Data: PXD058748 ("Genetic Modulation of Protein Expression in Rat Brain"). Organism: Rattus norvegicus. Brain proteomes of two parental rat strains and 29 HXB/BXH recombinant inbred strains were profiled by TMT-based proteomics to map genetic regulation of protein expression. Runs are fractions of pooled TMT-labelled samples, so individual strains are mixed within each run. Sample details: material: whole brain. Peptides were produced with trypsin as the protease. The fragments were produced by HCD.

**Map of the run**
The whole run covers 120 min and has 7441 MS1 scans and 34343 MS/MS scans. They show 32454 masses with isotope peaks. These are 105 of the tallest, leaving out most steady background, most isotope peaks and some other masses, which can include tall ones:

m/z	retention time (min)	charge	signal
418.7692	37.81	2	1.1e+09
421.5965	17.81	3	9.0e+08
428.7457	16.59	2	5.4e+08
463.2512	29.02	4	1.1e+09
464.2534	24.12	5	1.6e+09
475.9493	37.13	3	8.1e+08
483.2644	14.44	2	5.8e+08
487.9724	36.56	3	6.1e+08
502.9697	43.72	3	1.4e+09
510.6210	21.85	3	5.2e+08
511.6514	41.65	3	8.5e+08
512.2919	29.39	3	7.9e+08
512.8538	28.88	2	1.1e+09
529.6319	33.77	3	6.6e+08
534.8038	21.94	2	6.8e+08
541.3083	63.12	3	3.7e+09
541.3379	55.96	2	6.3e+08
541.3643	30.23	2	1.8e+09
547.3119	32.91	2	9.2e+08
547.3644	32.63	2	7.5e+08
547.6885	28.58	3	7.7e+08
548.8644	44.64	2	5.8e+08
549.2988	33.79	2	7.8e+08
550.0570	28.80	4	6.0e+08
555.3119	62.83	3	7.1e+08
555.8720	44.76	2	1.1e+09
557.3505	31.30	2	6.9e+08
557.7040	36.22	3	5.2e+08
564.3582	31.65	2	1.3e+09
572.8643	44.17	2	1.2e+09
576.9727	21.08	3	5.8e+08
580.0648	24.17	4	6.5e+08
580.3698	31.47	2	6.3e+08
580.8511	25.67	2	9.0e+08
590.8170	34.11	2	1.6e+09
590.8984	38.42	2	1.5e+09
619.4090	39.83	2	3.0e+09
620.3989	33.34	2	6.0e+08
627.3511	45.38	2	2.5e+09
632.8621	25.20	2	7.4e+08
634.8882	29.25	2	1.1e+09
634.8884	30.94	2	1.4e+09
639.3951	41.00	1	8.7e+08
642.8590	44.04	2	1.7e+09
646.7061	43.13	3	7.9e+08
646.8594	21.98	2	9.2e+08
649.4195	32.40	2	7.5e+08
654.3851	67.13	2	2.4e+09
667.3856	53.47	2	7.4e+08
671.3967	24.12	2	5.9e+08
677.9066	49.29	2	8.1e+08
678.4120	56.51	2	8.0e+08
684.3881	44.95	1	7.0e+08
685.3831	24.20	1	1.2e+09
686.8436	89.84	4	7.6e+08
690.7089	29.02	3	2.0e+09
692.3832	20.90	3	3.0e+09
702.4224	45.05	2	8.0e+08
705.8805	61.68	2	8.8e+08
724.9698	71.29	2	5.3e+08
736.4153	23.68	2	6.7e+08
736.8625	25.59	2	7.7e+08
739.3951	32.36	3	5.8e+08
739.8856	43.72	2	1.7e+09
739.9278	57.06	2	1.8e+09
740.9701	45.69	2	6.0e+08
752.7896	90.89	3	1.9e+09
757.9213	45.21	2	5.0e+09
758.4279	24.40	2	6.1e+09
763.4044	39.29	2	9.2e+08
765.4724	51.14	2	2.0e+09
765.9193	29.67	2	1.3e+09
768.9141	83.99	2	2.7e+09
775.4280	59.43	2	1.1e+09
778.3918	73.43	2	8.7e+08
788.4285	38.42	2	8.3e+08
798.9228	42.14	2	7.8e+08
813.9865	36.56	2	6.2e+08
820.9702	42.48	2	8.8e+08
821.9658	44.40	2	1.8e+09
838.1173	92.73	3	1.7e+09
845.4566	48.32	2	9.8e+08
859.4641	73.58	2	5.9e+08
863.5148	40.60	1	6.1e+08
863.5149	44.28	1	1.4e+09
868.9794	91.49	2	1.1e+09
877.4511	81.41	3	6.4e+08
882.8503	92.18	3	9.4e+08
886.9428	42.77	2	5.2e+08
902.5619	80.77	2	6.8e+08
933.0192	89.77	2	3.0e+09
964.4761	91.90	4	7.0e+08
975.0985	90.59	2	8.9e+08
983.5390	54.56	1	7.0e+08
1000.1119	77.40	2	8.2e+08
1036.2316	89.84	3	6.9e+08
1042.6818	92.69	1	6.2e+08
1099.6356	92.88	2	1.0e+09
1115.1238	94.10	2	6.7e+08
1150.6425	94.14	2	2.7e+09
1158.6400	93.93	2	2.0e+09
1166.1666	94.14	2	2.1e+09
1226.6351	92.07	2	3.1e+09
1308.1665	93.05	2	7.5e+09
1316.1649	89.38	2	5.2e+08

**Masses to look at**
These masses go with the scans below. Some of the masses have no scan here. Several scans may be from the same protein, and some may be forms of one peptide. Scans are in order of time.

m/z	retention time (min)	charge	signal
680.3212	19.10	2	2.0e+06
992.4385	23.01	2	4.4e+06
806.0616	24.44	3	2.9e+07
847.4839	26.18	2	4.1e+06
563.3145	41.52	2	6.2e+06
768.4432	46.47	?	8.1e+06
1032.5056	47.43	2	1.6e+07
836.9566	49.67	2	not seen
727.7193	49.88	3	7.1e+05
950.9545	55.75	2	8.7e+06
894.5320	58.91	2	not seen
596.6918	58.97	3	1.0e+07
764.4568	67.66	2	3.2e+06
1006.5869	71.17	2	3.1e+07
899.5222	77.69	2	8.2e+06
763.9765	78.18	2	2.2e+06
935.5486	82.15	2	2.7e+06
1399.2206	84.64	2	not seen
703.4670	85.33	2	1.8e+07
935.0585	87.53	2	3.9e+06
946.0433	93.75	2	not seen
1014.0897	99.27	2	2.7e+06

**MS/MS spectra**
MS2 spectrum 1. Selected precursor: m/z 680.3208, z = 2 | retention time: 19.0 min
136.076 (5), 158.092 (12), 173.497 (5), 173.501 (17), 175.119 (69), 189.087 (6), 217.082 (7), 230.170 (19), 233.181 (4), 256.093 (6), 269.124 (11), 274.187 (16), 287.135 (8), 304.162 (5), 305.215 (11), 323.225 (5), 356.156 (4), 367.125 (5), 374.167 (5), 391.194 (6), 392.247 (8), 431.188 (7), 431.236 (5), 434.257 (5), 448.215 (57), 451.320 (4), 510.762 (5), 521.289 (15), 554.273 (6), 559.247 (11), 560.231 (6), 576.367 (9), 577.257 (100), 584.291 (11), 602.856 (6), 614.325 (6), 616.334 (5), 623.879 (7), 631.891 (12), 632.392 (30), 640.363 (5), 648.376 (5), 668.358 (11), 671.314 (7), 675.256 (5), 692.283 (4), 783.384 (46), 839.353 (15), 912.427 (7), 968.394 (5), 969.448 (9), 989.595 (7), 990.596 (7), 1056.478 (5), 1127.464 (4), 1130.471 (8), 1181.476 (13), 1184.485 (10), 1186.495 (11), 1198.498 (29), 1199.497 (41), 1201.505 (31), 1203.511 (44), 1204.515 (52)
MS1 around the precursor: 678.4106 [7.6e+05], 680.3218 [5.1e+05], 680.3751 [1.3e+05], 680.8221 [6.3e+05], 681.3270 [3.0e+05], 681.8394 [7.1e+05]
Peak identities:
175.119: y1 +R
304.162: y2 +E
391.194: y3 +S
448.215: y4 +G
577.257: y5 +E
692.283: y6 +D
839.353: y7 +F
968.394: y8 +E
392.247: b1 +[+304.2071]-S
521.289: b2 +E
668.358: b3 +F
783.384: b4 +D
912.427: b5 +E
969.448: b6 +G
1056.478: b7 +S
158.092: y1-NH3
287.135: y2-NH3
374.167: y3-NH3
431.188: y4-NH3
559.247: y5-H2O
560.231: y5-NH3
675.256: y6-NH3
640.363: a3
671.314: precursor-H2O^2+
189.087: SE-CO internal
217.082: SE internal
305.215: cleaved tag
Peptide: [+304.2071]-SEFDEGSER
Probability correct: 99%
Competing matches: none found

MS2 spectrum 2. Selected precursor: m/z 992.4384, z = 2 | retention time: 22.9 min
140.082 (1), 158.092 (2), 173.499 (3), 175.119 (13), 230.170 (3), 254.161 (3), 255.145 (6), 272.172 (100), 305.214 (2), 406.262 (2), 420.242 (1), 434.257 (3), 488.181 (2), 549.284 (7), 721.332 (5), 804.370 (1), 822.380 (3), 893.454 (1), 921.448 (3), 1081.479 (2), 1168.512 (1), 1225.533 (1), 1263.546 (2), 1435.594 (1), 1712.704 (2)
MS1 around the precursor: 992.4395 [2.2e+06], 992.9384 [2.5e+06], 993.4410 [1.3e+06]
Peak identities:
175.119: y1 +R
272.172: y2 +P
1263.546: y12
1435.594: y14 +GD
434.257: b1 +[+304.2071]-E
549.284: b2 +D
721.332: b4 +GD
822.380: b5 +T
921.448: b6 +V
1081.479: b7 +C[+57.0215]
1168.512: b8 +S
1225.533: b9 +G
1712.704: b14
158.092: y1-NH3
254.161: y2-H2O
255.145: y2-NH3
804.370: b5-H2O
406.262: a1
893.454: a6
488.181: PGMSD internal
305.214: cleaved tag
Peptide: [+304.2071]-EDGDTVC[+57.0215]SGPGMSDPR
Probability correct: 99%
Competing matches: none found

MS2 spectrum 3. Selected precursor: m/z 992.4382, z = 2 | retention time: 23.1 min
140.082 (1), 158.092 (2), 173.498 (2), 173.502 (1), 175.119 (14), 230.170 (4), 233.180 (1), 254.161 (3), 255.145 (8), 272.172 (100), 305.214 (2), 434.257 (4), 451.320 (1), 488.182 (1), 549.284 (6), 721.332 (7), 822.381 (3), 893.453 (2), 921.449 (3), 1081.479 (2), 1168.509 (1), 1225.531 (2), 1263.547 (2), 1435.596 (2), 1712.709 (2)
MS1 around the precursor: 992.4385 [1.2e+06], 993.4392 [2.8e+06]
Same precursor as scan 2 and at about the same time. The peaks in common include that scan's b7, b8, b9, b14, y1, y2, y12 and y14.
Peak identities:
175.119: y1 +R
272.172: y2 +P
1263.547: y12
1435.596: y14 +GD
434.257: b1 +[+304.2071]-E
549.284: b2 +D
721.332: b4 +GD
822.381: b5 +T
921.449: b6 +V
1081.479: b7 +C[+57.0215]
1168.509: b8 +S
1225.531: b9 +G
1712.709: b14
158.092: y1-NH3
254.161: y2-H2O
255.145: y2-NH3
893.453: a6
488.182: PGMSD internal
305.214: cleaved tag
Peptide: [+304.2071]-EDGDTVC[+57.0215]SGPGMSDPR
Probability correct: 99%
Competing matches: none found

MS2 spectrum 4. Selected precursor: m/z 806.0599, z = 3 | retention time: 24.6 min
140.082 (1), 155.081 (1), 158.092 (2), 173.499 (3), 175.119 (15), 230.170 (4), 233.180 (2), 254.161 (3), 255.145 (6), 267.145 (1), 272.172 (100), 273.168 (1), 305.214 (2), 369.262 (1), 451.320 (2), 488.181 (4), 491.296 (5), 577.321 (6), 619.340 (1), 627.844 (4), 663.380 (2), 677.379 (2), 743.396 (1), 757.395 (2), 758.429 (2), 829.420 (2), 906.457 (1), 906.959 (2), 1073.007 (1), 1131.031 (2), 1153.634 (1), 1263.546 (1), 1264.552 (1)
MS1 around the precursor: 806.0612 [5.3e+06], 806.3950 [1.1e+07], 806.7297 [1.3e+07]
Against scan 2, the neutral mass is about 432.30 Da heavier. Recurring here: that scan's y1, y2 and y12. Shifted by that mass: scan 2's b4 to 1153.634 (b5 here).
Peak identities:
175.119: y1 +R
272.172: y2 +P
1263.546: y12
369.262: b1^2+ +[+304.2071]-K[+304.2071]
491.296: b3^2+ +ED
1153.634: b5 +GD
577.321: b5^2+
627.844: b6^2+ +T
677.379: b7^2+ +V
757.395: b8^2+ +C[+57.0215]
829.420: b10^2+ +SG
906.457: b12^2+ +PG
1073.007: b15^2+ +MSD
158.092: y1-NH3
254.161: y2-H2O
255.145: y2-NH3
155.081: GP internal
488.181: PGMSD internal
305.214: cleaved tag
906.959: b12^2+ M+1
1264.552: y12 M+1
Peptide: [+304.2071]-K[+304.2071]EDGDTVC[+57.0215]SGPGMSDPR
Probability correct: 99%
Competing matches: none found

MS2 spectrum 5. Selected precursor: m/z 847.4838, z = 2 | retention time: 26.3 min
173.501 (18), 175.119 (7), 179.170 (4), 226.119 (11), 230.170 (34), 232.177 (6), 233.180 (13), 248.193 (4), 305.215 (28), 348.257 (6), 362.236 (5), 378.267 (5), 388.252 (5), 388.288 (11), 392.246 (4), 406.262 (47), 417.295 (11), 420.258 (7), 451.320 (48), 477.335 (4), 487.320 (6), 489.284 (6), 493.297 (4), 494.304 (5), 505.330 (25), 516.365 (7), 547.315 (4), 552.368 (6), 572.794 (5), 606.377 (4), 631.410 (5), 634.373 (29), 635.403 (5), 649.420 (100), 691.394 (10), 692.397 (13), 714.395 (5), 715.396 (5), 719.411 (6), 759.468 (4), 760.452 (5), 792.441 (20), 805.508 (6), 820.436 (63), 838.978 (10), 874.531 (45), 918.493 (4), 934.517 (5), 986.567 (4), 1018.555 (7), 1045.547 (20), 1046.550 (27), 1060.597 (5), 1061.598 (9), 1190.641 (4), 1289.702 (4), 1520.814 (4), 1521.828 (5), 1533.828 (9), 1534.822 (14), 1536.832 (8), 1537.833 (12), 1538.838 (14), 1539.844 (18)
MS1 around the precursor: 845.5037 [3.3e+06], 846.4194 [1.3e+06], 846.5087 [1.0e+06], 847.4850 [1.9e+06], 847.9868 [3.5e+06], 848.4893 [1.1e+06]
Peak identities:
451.320: y1 +K[+304.2071]
552.368: y2 +T
649.420: y3 +P
874.531: y5 +PQ
1060.597: y7 +GE
406.262: b1 +[+304.2071]-T
505.330: b2 +V
634.373: b3 +E
691.394: b4 +G
820.436: b5 +E
1045.547: b7 +PQ
631.410: y3-H2O
759.468: y4-H2O
760.452: y4-NH3
487.320: b2-H2O
378.267: a1
477.335: a2
606.377: a3
792.441: a5
838.978: precursor-NH3^2+
226.119: PQ internal
305.215: cleaved tag
Peptide: [+304.2071]-TVEGEPQPTK[+304.2071]
Probability correct: 99%
Competing matches: none found

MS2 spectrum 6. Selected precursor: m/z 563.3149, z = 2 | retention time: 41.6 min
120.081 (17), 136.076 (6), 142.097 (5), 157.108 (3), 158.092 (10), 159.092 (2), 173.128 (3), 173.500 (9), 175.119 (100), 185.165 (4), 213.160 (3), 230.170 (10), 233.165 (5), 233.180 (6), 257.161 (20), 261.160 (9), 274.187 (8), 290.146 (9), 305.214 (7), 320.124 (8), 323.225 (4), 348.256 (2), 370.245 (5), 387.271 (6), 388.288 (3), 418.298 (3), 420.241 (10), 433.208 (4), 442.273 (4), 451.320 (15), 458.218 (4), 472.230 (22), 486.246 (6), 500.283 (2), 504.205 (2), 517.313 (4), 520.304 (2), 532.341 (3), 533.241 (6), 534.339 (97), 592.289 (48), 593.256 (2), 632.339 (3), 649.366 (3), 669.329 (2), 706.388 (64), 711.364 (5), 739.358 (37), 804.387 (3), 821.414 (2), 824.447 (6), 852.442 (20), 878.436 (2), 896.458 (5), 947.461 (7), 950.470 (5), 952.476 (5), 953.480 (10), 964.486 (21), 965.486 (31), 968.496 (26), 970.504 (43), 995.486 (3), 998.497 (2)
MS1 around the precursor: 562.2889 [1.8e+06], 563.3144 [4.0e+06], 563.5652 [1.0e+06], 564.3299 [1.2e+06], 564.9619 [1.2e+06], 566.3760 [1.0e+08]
Peak identities:
175.119: y1 +R
274.187: y2 +V
387.271: y3 +L
534.339: y4 +F
649.366: y5 +D
706.388: y6 +G
420.241: b1 +[+304.2071]-D
592.289: b3 +GD
739.358: b4 +F
852.442: b5 +L
157.108: y1-H2O
158.092: y1-NH3
257.161: y2-NH3
370.245: y3-NH3
517.313: y4-NH3
632.339: y5-NH3
711.364: a4
824.447: a5
185.165: LV-CO internal
213.160: LV internal
233.165: FL-CO internal
261.160: FL internal
320.124: GDF internal
433.208: GDFL internal
120.081: imm(F)
305.214: cleaved tag
Peptide: [+304.2071]-DGDFLVR
Probability correct: 99%
Competing matches: none found

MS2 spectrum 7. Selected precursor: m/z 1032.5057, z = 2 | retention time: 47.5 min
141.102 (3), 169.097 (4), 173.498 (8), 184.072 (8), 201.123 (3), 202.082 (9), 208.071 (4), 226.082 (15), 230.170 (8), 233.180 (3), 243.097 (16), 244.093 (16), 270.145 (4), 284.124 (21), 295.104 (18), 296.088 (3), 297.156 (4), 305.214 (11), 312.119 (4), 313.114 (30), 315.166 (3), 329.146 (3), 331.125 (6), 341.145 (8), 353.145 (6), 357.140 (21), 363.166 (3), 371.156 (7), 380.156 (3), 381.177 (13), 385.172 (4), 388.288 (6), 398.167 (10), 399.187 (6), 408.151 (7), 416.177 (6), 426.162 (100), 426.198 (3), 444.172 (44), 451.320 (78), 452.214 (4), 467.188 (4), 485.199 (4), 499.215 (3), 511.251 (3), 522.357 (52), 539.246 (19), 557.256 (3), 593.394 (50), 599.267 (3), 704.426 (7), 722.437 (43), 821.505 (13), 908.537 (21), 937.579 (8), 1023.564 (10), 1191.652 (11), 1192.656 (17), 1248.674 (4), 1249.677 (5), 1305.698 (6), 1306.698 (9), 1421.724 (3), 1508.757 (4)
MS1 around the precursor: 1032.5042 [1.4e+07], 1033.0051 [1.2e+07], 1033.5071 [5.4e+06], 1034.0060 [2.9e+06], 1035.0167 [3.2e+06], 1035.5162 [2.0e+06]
Peak identities:
451.320: y1 +K[+304.2071]
522.357: y2 +A
593.394: y3 +A
722.437: y4 +E
821.505: y5 +V
908.537: y6 +S
1023.564: y7 +D
1191.652: y9 +PA
1248.674: y10 +G
1305.698: y11 +G
243.097: b2 +[+42.0106]-AE
357.140: b3 +N
444.172: b4 +S
557.256: b5 +L
704.426: y4-H2O
426.162: b4-H2O
539.246: b5-H2O
329.146: a3
416.177: a4
141.102: PA-CO internal
169.097: PA internal
184.072: NS-H2O internal
201.123: SL internal
202.082: NS internal
226.082: EN-H2O internal
244.093: EN internal
284.124: PAD internal
297.156: NSL-H2O internal
313.114: ENS-H2O internal
315.166: NSL internal
331.125: ENS internal
341.145: GPAD internal
371.156: PADS internal
599.267: PADSVE internal
305.214: cleaved tag
1249.677: y10 M+1
1306.698: y11 M+1
Peptide: [+42.0106]-AENSLSDGGPADSVEAAK[+304.2071]
Probability correct: 99%
Competing matches: none found

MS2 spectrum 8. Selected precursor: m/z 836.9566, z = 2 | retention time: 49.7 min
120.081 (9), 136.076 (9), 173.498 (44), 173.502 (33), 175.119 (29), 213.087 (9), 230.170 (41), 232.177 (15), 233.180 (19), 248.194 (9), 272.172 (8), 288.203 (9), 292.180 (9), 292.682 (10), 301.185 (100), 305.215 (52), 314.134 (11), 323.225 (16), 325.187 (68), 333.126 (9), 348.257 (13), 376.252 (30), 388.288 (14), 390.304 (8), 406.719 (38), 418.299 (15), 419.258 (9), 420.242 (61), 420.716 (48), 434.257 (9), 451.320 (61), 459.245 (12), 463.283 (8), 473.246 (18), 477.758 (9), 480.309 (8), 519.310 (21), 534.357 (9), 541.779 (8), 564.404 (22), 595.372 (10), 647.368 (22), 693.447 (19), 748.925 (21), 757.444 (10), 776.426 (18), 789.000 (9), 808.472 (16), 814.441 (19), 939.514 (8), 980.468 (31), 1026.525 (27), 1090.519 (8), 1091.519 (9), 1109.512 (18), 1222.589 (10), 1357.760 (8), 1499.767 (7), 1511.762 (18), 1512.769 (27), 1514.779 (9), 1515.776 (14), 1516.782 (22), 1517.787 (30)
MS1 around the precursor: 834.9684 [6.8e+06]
Peak identities:
451.320: y1 +K[+304.2071]
564.404: y2 +L
693.447: y3 +E
808.472: y4 +D
939.514: y5 +M
420.242: b1 +[+304.2071]-D
519.310: b2 +V
647.368: b3 +Q
980.468: b6 +SMD
1109.512: b7 +E
1222.589: b8 +L
305.215: cleaved tag
Peptide: [+304.2071]-DVQSMDELK[+304.2071]
Probability correct: 99%
Competing matches: none found

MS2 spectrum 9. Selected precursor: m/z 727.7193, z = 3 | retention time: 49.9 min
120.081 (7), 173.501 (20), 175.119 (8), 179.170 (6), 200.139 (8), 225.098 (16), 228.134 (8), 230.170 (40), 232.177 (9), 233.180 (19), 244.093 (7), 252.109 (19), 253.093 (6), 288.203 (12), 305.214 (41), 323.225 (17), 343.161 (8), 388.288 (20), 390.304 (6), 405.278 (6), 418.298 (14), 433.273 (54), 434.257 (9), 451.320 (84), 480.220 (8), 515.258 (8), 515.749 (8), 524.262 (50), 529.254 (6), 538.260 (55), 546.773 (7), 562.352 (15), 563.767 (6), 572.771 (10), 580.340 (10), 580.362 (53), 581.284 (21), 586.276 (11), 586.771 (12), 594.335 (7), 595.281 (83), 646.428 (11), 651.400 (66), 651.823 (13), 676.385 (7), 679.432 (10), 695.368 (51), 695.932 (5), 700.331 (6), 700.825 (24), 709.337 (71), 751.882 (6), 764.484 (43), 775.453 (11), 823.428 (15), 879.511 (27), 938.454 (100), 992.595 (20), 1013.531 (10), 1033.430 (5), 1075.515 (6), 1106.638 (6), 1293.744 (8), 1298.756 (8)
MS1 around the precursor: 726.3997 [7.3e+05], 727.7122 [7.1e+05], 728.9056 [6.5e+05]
Peak identities:
451.320: y1 +K[+304.2071]
580.362: y2 +E
651.400: y3 +A
764.484: y4 +L
879.511: y5 +D
992.595: y6 +L
1106.638: y7 +N
433.273: b1 +[+304.2071]-Q
580.340: b2 +F
695.368: b3 +D
823.428: b4 +Q
938.454: b5 +D
1075.515: b6 +H
538.260: b6^2+
595.281: b7^2+ +N
651.823: b8^2+ +L
709.337: b9^2+ +D
562.352: y2-H2O
529.254: b6-H2O^2+
586.276: b7-H2O^2+
586.771: b7-NH3^2+
700.331: b9-H2O^2+
700.825: b9-NH3^2+
405.278: a1
200.139: NL-CO internal
225.098: DH-CO internal
228.134: NL internal
244.093: DQ internal
252.109: HN internal
253.093: DH internal
343.161: NLD internal
480.220: DHNL internal
120.081: imm(F)
305.214: cleaved tag
Peptide: [+304.2071]-QFDQDHNLDLAEK[+304.2071]
Probability correct: 99%
Competing matches: none found

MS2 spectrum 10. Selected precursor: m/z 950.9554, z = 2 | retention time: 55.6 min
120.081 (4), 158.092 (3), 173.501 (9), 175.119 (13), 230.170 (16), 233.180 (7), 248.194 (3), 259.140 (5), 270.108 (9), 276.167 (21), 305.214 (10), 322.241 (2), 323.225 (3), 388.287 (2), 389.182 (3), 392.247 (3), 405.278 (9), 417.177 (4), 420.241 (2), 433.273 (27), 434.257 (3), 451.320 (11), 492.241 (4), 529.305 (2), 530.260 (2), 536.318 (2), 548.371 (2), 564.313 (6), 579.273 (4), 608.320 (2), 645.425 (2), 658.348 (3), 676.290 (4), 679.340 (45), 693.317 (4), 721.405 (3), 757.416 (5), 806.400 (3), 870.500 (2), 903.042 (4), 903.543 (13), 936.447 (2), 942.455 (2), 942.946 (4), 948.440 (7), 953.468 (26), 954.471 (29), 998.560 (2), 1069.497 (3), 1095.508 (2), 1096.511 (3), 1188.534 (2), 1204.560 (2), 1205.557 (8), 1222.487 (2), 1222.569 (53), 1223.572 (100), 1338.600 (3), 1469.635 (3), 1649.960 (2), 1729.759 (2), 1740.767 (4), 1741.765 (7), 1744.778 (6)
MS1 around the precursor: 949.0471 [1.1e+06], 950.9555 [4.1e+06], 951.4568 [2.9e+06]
Peak identities:
175.119: y1 +R
276.167: y2 +T
492.241: y4 +SE
579.273: y5 +S
693.317: y6 +N
806.400: y7 +I
953.468: y8 +F
1222.569: y11 +PGD
433.273: b1 +[+304.2071]-Q
564.313: b2 +M
679.340: b3 +D
948.440: b6 +PGD
1095.508: b7 +F
158.092: y1-NH3
259.140: y2-NH3
676.290: y6-NH3
936.447: y8-NH3
1204.560: y11-H2O
405.278: a1
536.318: a2
270.108: DPG internal
417.177: PGDF internal
530.260: PGDFI internal
120.081: imm(F)
305.214: cleaved tag
954.471: y8 M+1
1096.511: b7 M+1
Peptide: [+304.2071]-QMDPGDFINSSETR
Probability correct: 99%
Competing matches: none found

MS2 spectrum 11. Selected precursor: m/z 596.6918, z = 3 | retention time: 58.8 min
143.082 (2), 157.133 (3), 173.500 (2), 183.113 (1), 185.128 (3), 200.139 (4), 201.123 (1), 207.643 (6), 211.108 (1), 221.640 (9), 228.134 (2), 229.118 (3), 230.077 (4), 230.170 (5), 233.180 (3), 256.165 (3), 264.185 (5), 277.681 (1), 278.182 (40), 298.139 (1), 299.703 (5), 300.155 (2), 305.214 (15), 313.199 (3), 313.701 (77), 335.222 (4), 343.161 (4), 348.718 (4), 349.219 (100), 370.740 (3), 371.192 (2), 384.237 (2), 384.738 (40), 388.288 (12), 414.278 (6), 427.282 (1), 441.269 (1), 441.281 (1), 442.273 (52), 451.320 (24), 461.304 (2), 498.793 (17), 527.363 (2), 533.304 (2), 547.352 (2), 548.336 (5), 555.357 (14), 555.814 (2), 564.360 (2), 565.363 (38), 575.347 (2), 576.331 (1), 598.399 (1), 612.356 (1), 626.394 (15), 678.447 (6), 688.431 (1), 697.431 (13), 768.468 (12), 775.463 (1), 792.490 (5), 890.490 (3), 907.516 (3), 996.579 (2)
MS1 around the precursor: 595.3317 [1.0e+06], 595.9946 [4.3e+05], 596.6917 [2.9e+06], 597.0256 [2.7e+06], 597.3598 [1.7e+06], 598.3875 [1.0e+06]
Peak identities:
451.320: y1 +K[+304.2071]
565.363: y2 +N
678.447: y3 +L
792.490: y4 +N
907.516: y5 +D
442.273: b1 +[+304.2071]-H
221.640: b1^2+
555.357: b2 +L
278.182: b2^2+
626.394: b3 +A
313.701: b3^2+
697.431: b4 +A
349.219: b4^2+
768.468: b5 +A
384.738: b5^2+
441.281: b6^2+ +L
996.579: b7 +D
498.793: b7^2+
555.814: b8^2+ +N
612.356: b9^2+ +L
547.352: y2-H2O
548.336: y2-NH3
775.463: y4-NH3
890.490: y5-NH3
414.278: a1
527.363: a2
598.399: a3
143.082: AA internal
157.133: LA-CO internal
185.128: LA internal
200.139: NL-CO internal
201.123: LD-CO internal
228.134: NL internal
229.118: LD internal
230.077: DN internal
256.165: LAA internal
300.155: ALD internal
343.161: LDN internal
371.192: AALD internal
305.214: cleaved tag
Peptide: [+304.2071]-HLAAALDNLNK[+304.2071]
Probability correct: 99%
Competing matches: none found

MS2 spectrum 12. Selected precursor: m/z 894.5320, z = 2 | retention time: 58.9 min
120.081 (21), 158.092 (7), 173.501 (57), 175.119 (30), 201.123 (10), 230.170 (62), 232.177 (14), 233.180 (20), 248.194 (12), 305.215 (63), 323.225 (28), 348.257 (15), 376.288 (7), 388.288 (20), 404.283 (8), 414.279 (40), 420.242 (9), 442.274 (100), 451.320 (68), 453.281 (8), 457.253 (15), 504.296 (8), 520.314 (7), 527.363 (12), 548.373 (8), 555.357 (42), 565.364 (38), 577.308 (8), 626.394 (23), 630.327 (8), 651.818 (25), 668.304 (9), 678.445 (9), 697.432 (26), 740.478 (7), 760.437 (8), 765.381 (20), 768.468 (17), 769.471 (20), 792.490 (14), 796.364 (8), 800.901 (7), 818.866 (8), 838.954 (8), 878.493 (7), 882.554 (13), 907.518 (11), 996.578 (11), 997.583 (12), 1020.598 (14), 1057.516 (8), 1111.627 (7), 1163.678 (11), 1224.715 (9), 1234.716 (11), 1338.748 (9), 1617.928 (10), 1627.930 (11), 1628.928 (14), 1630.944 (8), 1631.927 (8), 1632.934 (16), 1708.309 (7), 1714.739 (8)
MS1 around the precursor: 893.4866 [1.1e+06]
Same neutral mass as scan 11, at another charge and at about the same time. The peaks in common include scan 11's b4, b5, b7, y1, y2, y3, y4 and y5.
Peak identities:
451.320: y1 +K[+304.2071]
565.364: y2 +N
678.445: y3 +L
792.490: y4 +N
907.518: y5 +D
1020.598: y6 +L
442.274: b1 +[+304.2071]-H
555.357: b2 +L
626.394: b3 +A
697.432: b4 +A
768.468: b5 +A
996.578: b7 +LD
414.279: a1
527.363: a2
740.478: a5
305.215: cleaved tag
997.583: b7 M+1
Peptide: [+304.2071]-HLAAALDNLNK[+304.2071]
Probability correct: 99%
Competing matches: none found

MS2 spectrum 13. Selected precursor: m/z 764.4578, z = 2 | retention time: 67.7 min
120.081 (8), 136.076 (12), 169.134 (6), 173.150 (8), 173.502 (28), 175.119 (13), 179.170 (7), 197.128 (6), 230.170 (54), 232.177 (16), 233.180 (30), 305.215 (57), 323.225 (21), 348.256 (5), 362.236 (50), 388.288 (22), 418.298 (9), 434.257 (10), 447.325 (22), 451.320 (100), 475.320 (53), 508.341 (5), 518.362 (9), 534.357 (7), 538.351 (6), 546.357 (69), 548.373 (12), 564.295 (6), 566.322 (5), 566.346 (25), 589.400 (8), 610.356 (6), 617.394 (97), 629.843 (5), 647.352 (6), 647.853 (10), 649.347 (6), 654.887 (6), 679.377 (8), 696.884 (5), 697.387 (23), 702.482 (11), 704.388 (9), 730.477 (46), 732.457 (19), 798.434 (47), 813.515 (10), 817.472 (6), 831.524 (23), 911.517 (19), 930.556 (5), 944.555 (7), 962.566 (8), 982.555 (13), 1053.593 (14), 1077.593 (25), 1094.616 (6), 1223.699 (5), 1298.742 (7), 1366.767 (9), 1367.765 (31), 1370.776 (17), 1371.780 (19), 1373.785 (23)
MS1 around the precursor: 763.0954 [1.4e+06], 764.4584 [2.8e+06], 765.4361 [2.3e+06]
Peak identities:
451.320: y1 +K[+304.2071]
566.346: y2 +D
697.387: y3 +M
798.434: y4 +T
911.517: y5 +I
982.555: y6 +A
1053.593: y7 +A
362.236: b1 +[+304.2071]-G
475.320: b2 +L
546.357: b3 +A
617.394: b4 +A
730.477: b5 +I
831.524: b6 +T
962.566: b7 +M
1077.593: b8 +D
679.377: y3-H2O
813.515: b6-H2O
944.555: b7-H2O
447.325: a2
518.362: a3
589.400: a4
702.482: a5
305.215: cleaved tag
Peptide: [+304.2071]-GLAAITMDK[+304.2071]
Probability correct: 99%
Competing matches: none found

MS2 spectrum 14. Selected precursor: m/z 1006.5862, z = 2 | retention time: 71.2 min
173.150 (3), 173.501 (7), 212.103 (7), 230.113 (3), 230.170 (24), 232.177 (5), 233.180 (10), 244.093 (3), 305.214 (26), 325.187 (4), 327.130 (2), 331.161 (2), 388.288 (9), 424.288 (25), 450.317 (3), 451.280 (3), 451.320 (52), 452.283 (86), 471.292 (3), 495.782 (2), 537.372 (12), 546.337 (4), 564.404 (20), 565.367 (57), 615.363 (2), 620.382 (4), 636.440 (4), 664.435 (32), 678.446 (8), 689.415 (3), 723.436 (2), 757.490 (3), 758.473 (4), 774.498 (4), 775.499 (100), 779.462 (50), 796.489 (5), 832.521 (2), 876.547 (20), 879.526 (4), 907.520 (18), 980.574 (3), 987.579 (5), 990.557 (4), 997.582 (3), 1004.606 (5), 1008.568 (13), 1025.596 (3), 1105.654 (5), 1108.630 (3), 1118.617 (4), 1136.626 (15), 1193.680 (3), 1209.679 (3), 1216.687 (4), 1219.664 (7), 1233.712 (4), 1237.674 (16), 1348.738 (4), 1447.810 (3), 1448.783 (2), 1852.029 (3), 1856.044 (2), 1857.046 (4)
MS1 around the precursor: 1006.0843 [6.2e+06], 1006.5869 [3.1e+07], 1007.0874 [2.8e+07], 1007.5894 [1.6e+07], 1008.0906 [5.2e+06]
Peak identities:
451.320: y1 +K[+304.2071]
564.404: y2 +L
678.446: y3 +N
775.499: y4 +P
876.547: y5 +T
1004.606: y6 +Q
1105.654: y7 +T
1233.712: y8 +Q
1348.738: y9 +D
1447.810: y10 +V
452.283: b1 +[+304.2071]-F
565.367: b2 +I
664.435: b3 +V
779.462: b4 +D
907.520: b5 +Q
1008.568: b6 +T
1136.626: b7 +Q
1237.674: b8 +T
757.490: y4-H2O
758.473: y4-NH3
987.579: y6-NH3
1216.687: y8-NH3
990.557: b6-H2O
1118.617: b7-H2O
1219.664: b8-H2O
424.288: a1
537.372: a2
636.440: a3
879.526: a5
980.574: a6
1108.630: a7
1209.679: a8
997.582: precursor-H2O^2+
212.103: PN internal
230.113: QT internal
244.093: DQ internal
325.187: PNL internal
331.161: TQT internal
305.214: cleaved tag
Peptide: [+304.2071]-FIVDQTQTPNLK[+304.2071]
Probability correct: 99%
Competing matches: none found

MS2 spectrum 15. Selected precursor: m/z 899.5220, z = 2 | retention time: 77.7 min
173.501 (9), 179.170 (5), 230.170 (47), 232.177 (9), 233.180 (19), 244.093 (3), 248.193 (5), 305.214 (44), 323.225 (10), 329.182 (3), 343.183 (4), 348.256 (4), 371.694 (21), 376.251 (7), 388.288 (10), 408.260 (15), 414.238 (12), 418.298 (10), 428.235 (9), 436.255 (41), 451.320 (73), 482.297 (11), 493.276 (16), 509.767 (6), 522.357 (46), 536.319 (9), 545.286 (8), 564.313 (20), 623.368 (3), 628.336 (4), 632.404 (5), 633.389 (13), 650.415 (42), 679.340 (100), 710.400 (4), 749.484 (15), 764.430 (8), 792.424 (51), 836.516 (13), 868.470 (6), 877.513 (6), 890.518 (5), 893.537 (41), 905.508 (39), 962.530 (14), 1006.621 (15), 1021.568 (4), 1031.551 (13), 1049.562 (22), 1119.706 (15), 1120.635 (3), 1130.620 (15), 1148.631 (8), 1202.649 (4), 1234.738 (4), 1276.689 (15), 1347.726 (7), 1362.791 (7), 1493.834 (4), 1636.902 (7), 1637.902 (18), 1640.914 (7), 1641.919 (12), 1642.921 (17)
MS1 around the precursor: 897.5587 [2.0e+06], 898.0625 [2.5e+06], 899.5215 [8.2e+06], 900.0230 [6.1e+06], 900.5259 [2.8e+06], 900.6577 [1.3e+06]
Peak identities:
451.320: y1 +K[+304.2071]
522.357: y2 +A
650.415: y3 +Q
749.484: y4 +V
836.516: y5 +S
893.537: y6 +G
1006.621: y7 +L
1119.706: y8 +L
1234.738: y9 +D
1362.791: y11 +GA
436.255: b1 +[+304.2071]-M
493.276: b2 +G
564.313: b3 +A
679.340: b4 +D
792.424: b5 +L
905.508: b6 +L
962.530: b7 +G
1049.562: b8 +S
1148.631: b9 +V
1276.689: b10 +Q
1347.726: b11 +A
632.404: y3-H2O
633.389: y3-NH3
1031.551: b8-H2O
1130.620: b9-H2O
408.260: a1
536.319: a3
764.430: a5
877.513: a6
1021.568: a8
1120.635: a9
890.518: precursor-H2O^2+
244.093: GAD internal
305.214: cleaved tag
Peptide: [+304.2071]-MGADLLGSVQAK[+304.2071]
Probability correct: 99%
Competing matches: none found

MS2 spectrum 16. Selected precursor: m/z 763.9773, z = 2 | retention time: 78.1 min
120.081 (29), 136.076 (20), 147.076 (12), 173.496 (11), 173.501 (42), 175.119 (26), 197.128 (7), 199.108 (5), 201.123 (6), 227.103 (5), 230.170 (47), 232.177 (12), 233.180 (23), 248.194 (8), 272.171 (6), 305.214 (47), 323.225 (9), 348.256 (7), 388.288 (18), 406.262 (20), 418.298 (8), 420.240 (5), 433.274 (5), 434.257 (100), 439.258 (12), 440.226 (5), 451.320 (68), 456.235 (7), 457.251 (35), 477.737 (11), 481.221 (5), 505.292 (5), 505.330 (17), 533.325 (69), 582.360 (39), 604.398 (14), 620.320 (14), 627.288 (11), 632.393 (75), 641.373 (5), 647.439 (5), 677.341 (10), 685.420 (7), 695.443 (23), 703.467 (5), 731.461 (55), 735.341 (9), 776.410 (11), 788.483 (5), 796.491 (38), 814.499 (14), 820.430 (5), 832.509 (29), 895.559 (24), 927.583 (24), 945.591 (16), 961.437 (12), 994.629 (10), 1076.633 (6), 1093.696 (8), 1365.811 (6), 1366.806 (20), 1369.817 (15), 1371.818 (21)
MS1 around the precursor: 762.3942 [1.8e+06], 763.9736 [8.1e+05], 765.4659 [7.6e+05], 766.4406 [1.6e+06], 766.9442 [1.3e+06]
Peak identities:
451.320: y1 +K[+304.2071]
582.360: y2 +M
695.443: y3 +L
796.491: y4 +T
895.559: y5 +V
994.629: y6 +V
1093.696: y7 +V
434.257: b1 +[+304.2071]-E
533.325: b2 +V
632.393: b3 +V
731.461: b4 +V
832.509: b5 +T
945.591: b6 +L
1076.633: b7 +M
814.499: b5-H2O
927.583: b6-H2O
406.262: a1
505.330: a2
604.398: a3
703.467: a4
201.123: VT internal
305.214: cleaved tag
Peptide: [+304.2071]-EVVVTLMK[+304.2071]
Probability correct: 99%
Competing matches: none found

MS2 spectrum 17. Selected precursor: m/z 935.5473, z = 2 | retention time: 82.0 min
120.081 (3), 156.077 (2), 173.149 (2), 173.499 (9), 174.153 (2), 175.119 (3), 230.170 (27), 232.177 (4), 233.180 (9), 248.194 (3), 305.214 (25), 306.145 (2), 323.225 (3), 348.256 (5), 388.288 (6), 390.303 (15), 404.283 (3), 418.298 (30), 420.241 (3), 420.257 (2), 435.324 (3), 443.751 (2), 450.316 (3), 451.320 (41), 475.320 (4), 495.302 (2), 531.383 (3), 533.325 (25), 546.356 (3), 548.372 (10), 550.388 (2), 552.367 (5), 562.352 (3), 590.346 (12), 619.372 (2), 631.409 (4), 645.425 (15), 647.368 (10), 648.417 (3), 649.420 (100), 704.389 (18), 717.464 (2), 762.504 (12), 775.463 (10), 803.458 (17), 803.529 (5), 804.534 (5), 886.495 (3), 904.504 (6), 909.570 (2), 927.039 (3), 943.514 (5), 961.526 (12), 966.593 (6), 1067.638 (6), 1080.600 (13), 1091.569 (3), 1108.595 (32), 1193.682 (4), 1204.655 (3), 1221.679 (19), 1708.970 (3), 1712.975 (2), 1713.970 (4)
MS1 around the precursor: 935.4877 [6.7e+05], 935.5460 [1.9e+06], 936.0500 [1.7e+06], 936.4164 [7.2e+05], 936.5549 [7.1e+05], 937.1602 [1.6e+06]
Peak identities:
451.320: y1 +K[+304.2071]
552.367: y2 +T
649.420: y3 +P
762.504: y4 +I
909.570: y5 +F
966.593: y6 +G
1067.638: y7 +T
418.298: b1 +[+304.2071]-L
533.325: b2 +D
647.368: b3 +N
704.389: b4 +G
803.458: b5 +V
904.504: b6 +T
961.526: b7 +G
1108.595: b8 +F
1221.679: b9 +I
631.409: y3-H2O
886.495: b6-H2O
943.514: b7-H2O
1091.569: b8-NH3
1204.655: b9-NH3
390.303: a1
619.372: a3
775.463: a5
1080.600: a8
1193.682: a9
927.039: precursor-NH3^2+
306.145: TGF internal
120.081: imm(F)
305.214: cleaved tag
Peptide: [+304.2071]-LDNGVTGFIPTK[+304.2071]
Probability correct: 99%
Competing matches: none found

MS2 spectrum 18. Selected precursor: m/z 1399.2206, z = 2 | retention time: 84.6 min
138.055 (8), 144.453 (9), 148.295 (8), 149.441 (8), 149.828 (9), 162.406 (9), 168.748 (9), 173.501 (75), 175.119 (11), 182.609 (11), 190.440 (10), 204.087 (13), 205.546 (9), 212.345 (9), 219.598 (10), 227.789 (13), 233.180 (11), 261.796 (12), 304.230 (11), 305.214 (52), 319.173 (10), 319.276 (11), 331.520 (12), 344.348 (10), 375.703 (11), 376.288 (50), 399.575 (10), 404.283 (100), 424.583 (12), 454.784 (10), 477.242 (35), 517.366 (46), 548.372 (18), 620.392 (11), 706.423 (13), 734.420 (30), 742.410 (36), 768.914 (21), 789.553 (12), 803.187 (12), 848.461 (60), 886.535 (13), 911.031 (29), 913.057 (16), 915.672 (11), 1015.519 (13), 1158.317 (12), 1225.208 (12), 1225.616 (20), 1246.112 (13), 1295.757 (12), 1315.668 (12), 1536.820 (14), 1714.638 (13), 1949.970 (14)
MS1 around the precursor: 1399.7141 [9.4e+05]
Peak identities:
175.119: y1 +R
319.173: y3 +GS
477.242: y5 +GT
1225.616: y12
1949.970: y19
404.283: b1 +[+304.2071]-V
517.366: b2 +L
734.420: b4 +GC[+57.0215]
848.461: b5 +N
376.288: a1
706.423: a4
305.214: cleaved tag
Peptide: [+304.2071]-VLGC[+57.0215]NPGPMTLQGTNTYLVGTGSR
Probability correct: 90%
Competing matches: none found

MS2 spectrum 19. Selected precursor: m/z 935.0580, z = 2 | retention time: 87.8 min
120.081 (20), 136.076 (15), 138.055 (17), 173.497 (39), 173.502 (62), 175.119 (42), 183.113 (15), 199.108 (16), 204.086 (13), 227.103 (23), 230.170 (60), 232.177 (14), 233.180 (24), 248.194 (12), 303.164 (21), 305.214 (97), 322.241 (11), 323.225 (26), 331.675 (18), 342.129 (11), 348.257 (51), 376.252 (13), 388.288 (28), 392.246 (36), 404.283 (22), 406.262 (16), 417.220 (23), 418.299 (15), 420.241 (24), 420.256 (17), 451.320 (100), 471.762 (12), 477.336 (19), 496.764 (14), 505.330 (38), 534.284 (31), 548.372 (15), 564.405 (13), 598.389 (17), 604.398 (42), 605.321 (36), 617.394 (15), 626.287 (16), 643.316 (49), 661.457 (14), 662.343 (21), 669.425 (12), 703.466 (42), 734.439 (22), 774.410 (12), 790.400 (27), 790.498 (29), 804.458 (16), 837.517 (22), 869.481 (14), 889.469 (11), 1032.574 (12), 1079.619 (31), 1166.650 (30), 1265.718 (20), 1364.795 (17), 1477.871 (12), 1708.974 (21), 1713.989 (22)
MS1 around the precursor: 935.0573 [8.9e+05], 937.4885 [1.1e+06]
Peak identities:
175.119: y1 +R
417.220: y3 +NQ
643.316: y5 +PE
869.481: y7 +LI
1079.619: y9 +PI
1166.650: y10 +S
1265.718: y11 +V
1364.795: y12 +V
1477.871: y13 +I
392.246: b1 +[+304.2071]-S
505.330: b2 +I
604.398: b3 +V
703.466: b4 +V
790.498: b5 +S
626.287: y5-NH3
477.336: a2
305.214: cleaved tag
Peptide: [+304.2071]-SIVVSPILIPENQR
Probability correct: 99%
Competing matches: none found

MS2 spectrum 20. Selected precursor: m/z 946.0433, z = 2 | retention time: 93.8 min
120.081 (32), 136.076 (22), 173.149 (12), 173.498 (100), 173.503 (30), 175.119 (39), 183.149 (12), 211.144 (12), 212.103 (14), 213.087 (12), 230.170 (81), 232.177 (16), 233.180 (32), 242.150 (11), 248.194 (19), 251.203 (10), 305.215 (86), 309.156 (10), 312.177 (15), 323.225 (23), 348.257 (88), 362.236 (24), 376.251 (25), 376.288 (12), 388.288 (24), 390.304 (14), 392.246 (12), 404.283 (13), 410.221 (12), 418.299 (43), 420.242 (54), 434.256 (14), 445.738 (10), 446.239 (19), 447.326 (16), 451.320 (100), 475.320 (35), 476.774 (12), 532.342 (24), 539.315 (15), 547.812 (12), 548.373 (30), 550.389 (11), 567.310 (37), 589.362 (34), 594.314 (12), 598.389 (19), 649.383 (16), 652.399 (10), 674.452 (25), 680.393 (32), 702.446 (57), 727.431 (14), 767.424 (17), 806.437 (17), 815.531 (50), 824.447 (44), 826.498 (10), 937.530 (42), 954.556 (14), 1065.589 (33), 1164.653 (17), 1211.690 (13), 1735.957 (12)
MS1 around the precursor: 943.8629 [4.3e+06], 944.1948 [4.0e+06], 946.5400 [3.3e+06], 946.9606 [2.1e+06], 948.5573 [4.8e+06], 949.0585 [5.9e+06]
Peak identities:
451.320: y1 +K[+304.2071]
598.389: y2 +F
727.431: y3 +E
826.498: y4 +V
954.556: y5 +Q
1211.690: y8 +SGI
420.242: b1 +[+304.2071]-D
567.310: b2 +F
680.393: b3 +L
767.424: b4 +S
824.447: b5 +G
937.530: b6 +I
1065.589: b7 +Q
1164.653: b8 +V
806.437: b5-H2O
392.246: a1
539.315: a2
652.399: a3
120.081: imm(F)
305.215: cleaved tag
Peptide: [+304.2071]-DFLSGIQVEFK[+304.2071]
Probability correct: 99%
Competing matches: none found

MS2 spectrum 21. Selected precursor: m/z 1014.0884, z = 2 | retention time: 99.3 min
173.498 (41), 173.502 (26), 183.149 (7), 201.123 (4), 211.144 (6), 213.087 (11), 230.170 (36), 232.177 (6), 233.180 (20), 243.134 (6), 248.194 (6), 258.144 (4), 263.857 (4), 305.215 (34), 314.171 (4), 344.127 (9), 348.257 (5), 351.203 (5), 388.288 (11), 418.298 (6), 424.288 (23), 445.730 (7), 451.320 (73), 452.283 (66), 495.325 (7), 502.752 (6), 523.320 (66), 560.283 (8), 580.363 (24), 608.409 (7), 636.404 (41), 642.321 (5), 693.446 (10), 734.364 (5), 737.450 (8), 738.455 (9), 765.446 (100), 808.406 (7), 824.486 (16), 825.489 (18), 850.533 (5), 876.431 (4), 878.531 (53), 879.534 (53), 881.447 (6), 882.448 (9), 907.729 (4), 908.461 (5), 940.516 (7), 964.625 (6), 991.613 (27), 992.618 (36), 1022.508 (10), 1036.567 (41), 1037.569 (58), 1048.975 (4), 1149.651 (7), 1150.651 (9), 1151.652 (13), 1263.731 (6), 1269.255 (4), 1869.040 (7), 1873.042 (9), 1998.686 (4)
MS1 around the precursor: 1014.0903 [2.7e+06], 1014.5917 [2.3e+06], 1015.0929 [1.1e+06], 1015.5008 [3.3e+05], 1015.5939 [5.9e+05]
Peak identities:
451.320: y1 +K[+304.2071]
580.363: y2 +E
693.446: y3 +L
824.486: y4 +M
1036.567: y6 +PD
1149.651: y7 +L
452.283: b1 +[+304.2071]-F
523.320: b2 +A
636.404: b3 +L
765.446: b4 +E
878.531: b5 +I
991.613: b6 +L
424.288: a1
495.325: a2
608.409: a3
737.450: a4
850.533: a5
183.149: LP-CO internal
211.144: LP internal
213.087: PD internal
243.134: LE internal
314.171: ALE internal
344.127: PDM internal
305.215: cleaved tag
879.534: b5 M+1
1150.651: y7 M+1
1151.652: y7 M+2
Peptide: [+304.2071]-FALEILPDMLEK[+304.2071]
Probability correct: 99%
Competing matches: none found

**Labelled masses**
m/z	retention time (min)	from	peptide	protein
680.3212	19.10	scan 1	[+304.2071]-SEFDEGSER	Htatsf1
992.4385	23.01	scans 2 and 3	[+304.2071]-EDGDTVC[+57.0215]SGPGMSDPR	Clasp2
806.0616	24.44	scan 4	[+304.2071]-K[+304.2071]EDGDTVC[+57.0215]SGPGMSDPR	Clasp2
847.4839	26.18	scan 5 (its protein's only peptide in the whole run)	[+304.2071]-TVEGEPQPTK[+304.2071]	Pikfyve (rests on one peptide)
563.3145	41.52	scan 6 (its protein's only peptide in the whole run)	[+304.2071]-DGDFLVR	Bcar3 (or a close relative) (rests on one peptide)
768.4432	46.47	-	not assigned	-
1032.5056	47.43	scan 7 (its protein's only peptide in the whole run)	[+42.0106]-AENSLSDGGPADSVEAAK[+304.2071]	Nap1l4 (rests on one peptide)
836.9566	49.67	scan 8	[+304.2071]-DVQSMDELK[+304.2071]	Supt6h
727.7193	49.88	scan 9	[+304.2071]-QFDQDHNLDLAEK[+304.2071]	Arhgap35
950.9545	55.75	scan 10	[+304.2071]-QMDPGDFINSSETR	Clasp2
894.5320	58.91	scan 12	[+304.2071]-HLAAALDNLNK[+304.2071]	Washc5
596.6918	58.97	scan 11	[+304.2071]-HLAAALDNLNK[+304.2071]	Washc5
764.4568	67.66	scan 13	[+304.2071]-GLAAITMDK[+304.2071]	Vps13c
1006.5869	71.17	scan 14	[+304.2071]-FIVDQTQTPNLK[+304.2071]	a variant or close relative of Clasp2
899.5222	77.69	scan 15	[+304.2071]-MGADLLGSVQAK[+304.2071]	Clasp2
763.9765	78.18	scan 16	[+304.2071]-EVVVTLMK[+304.2071]	Vps13c
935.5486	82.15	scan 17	[+304.2071]-LDNGVTGFIPTK[+304.2071]	Supt6h
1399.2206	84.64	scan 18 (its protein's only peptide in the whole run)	[+304.2071]-VLGC[+57.0215]NPGPMTLQGTNTYLVGTGSR	Lactb2 (rests on one peptide)
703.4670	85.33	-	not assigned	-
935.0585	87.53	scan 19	[+304.2071]-SIVVSPILIPENQR	Cdh13
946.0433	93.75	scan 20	[+304.2071]-DFLSGIQVEFK[+304.2071]	Vps13c
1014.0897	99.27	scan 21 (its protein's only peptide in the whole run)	[+304.2071]-FALEILPDMLEK[+304.2071]	Il1rapl1 (rests on one peptide)

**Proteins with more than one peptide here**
- Scans 2, 3, 4, 10, 14 and 15: 5 peptides of CLIP-associating protein 2 (Clasp2, Q99JD4) or of its close relatives.
- Scans 8 and 17: 2 peptides of SPT6 homolog, histone chaperone and transcription elongation factor (Supt6h, F1LR36). These scans cover residues 453-461 and 1232-1243 of its 1726 residues.
- Scans 13, 16 and 20: 3 peptides of Vacuolar protein sorting 13 homolog C (Vps13c, A0A8I5ZMR7). These scans cover residues 1408-1415, 3154-3164 and 3460-3468 of its 3718 residues.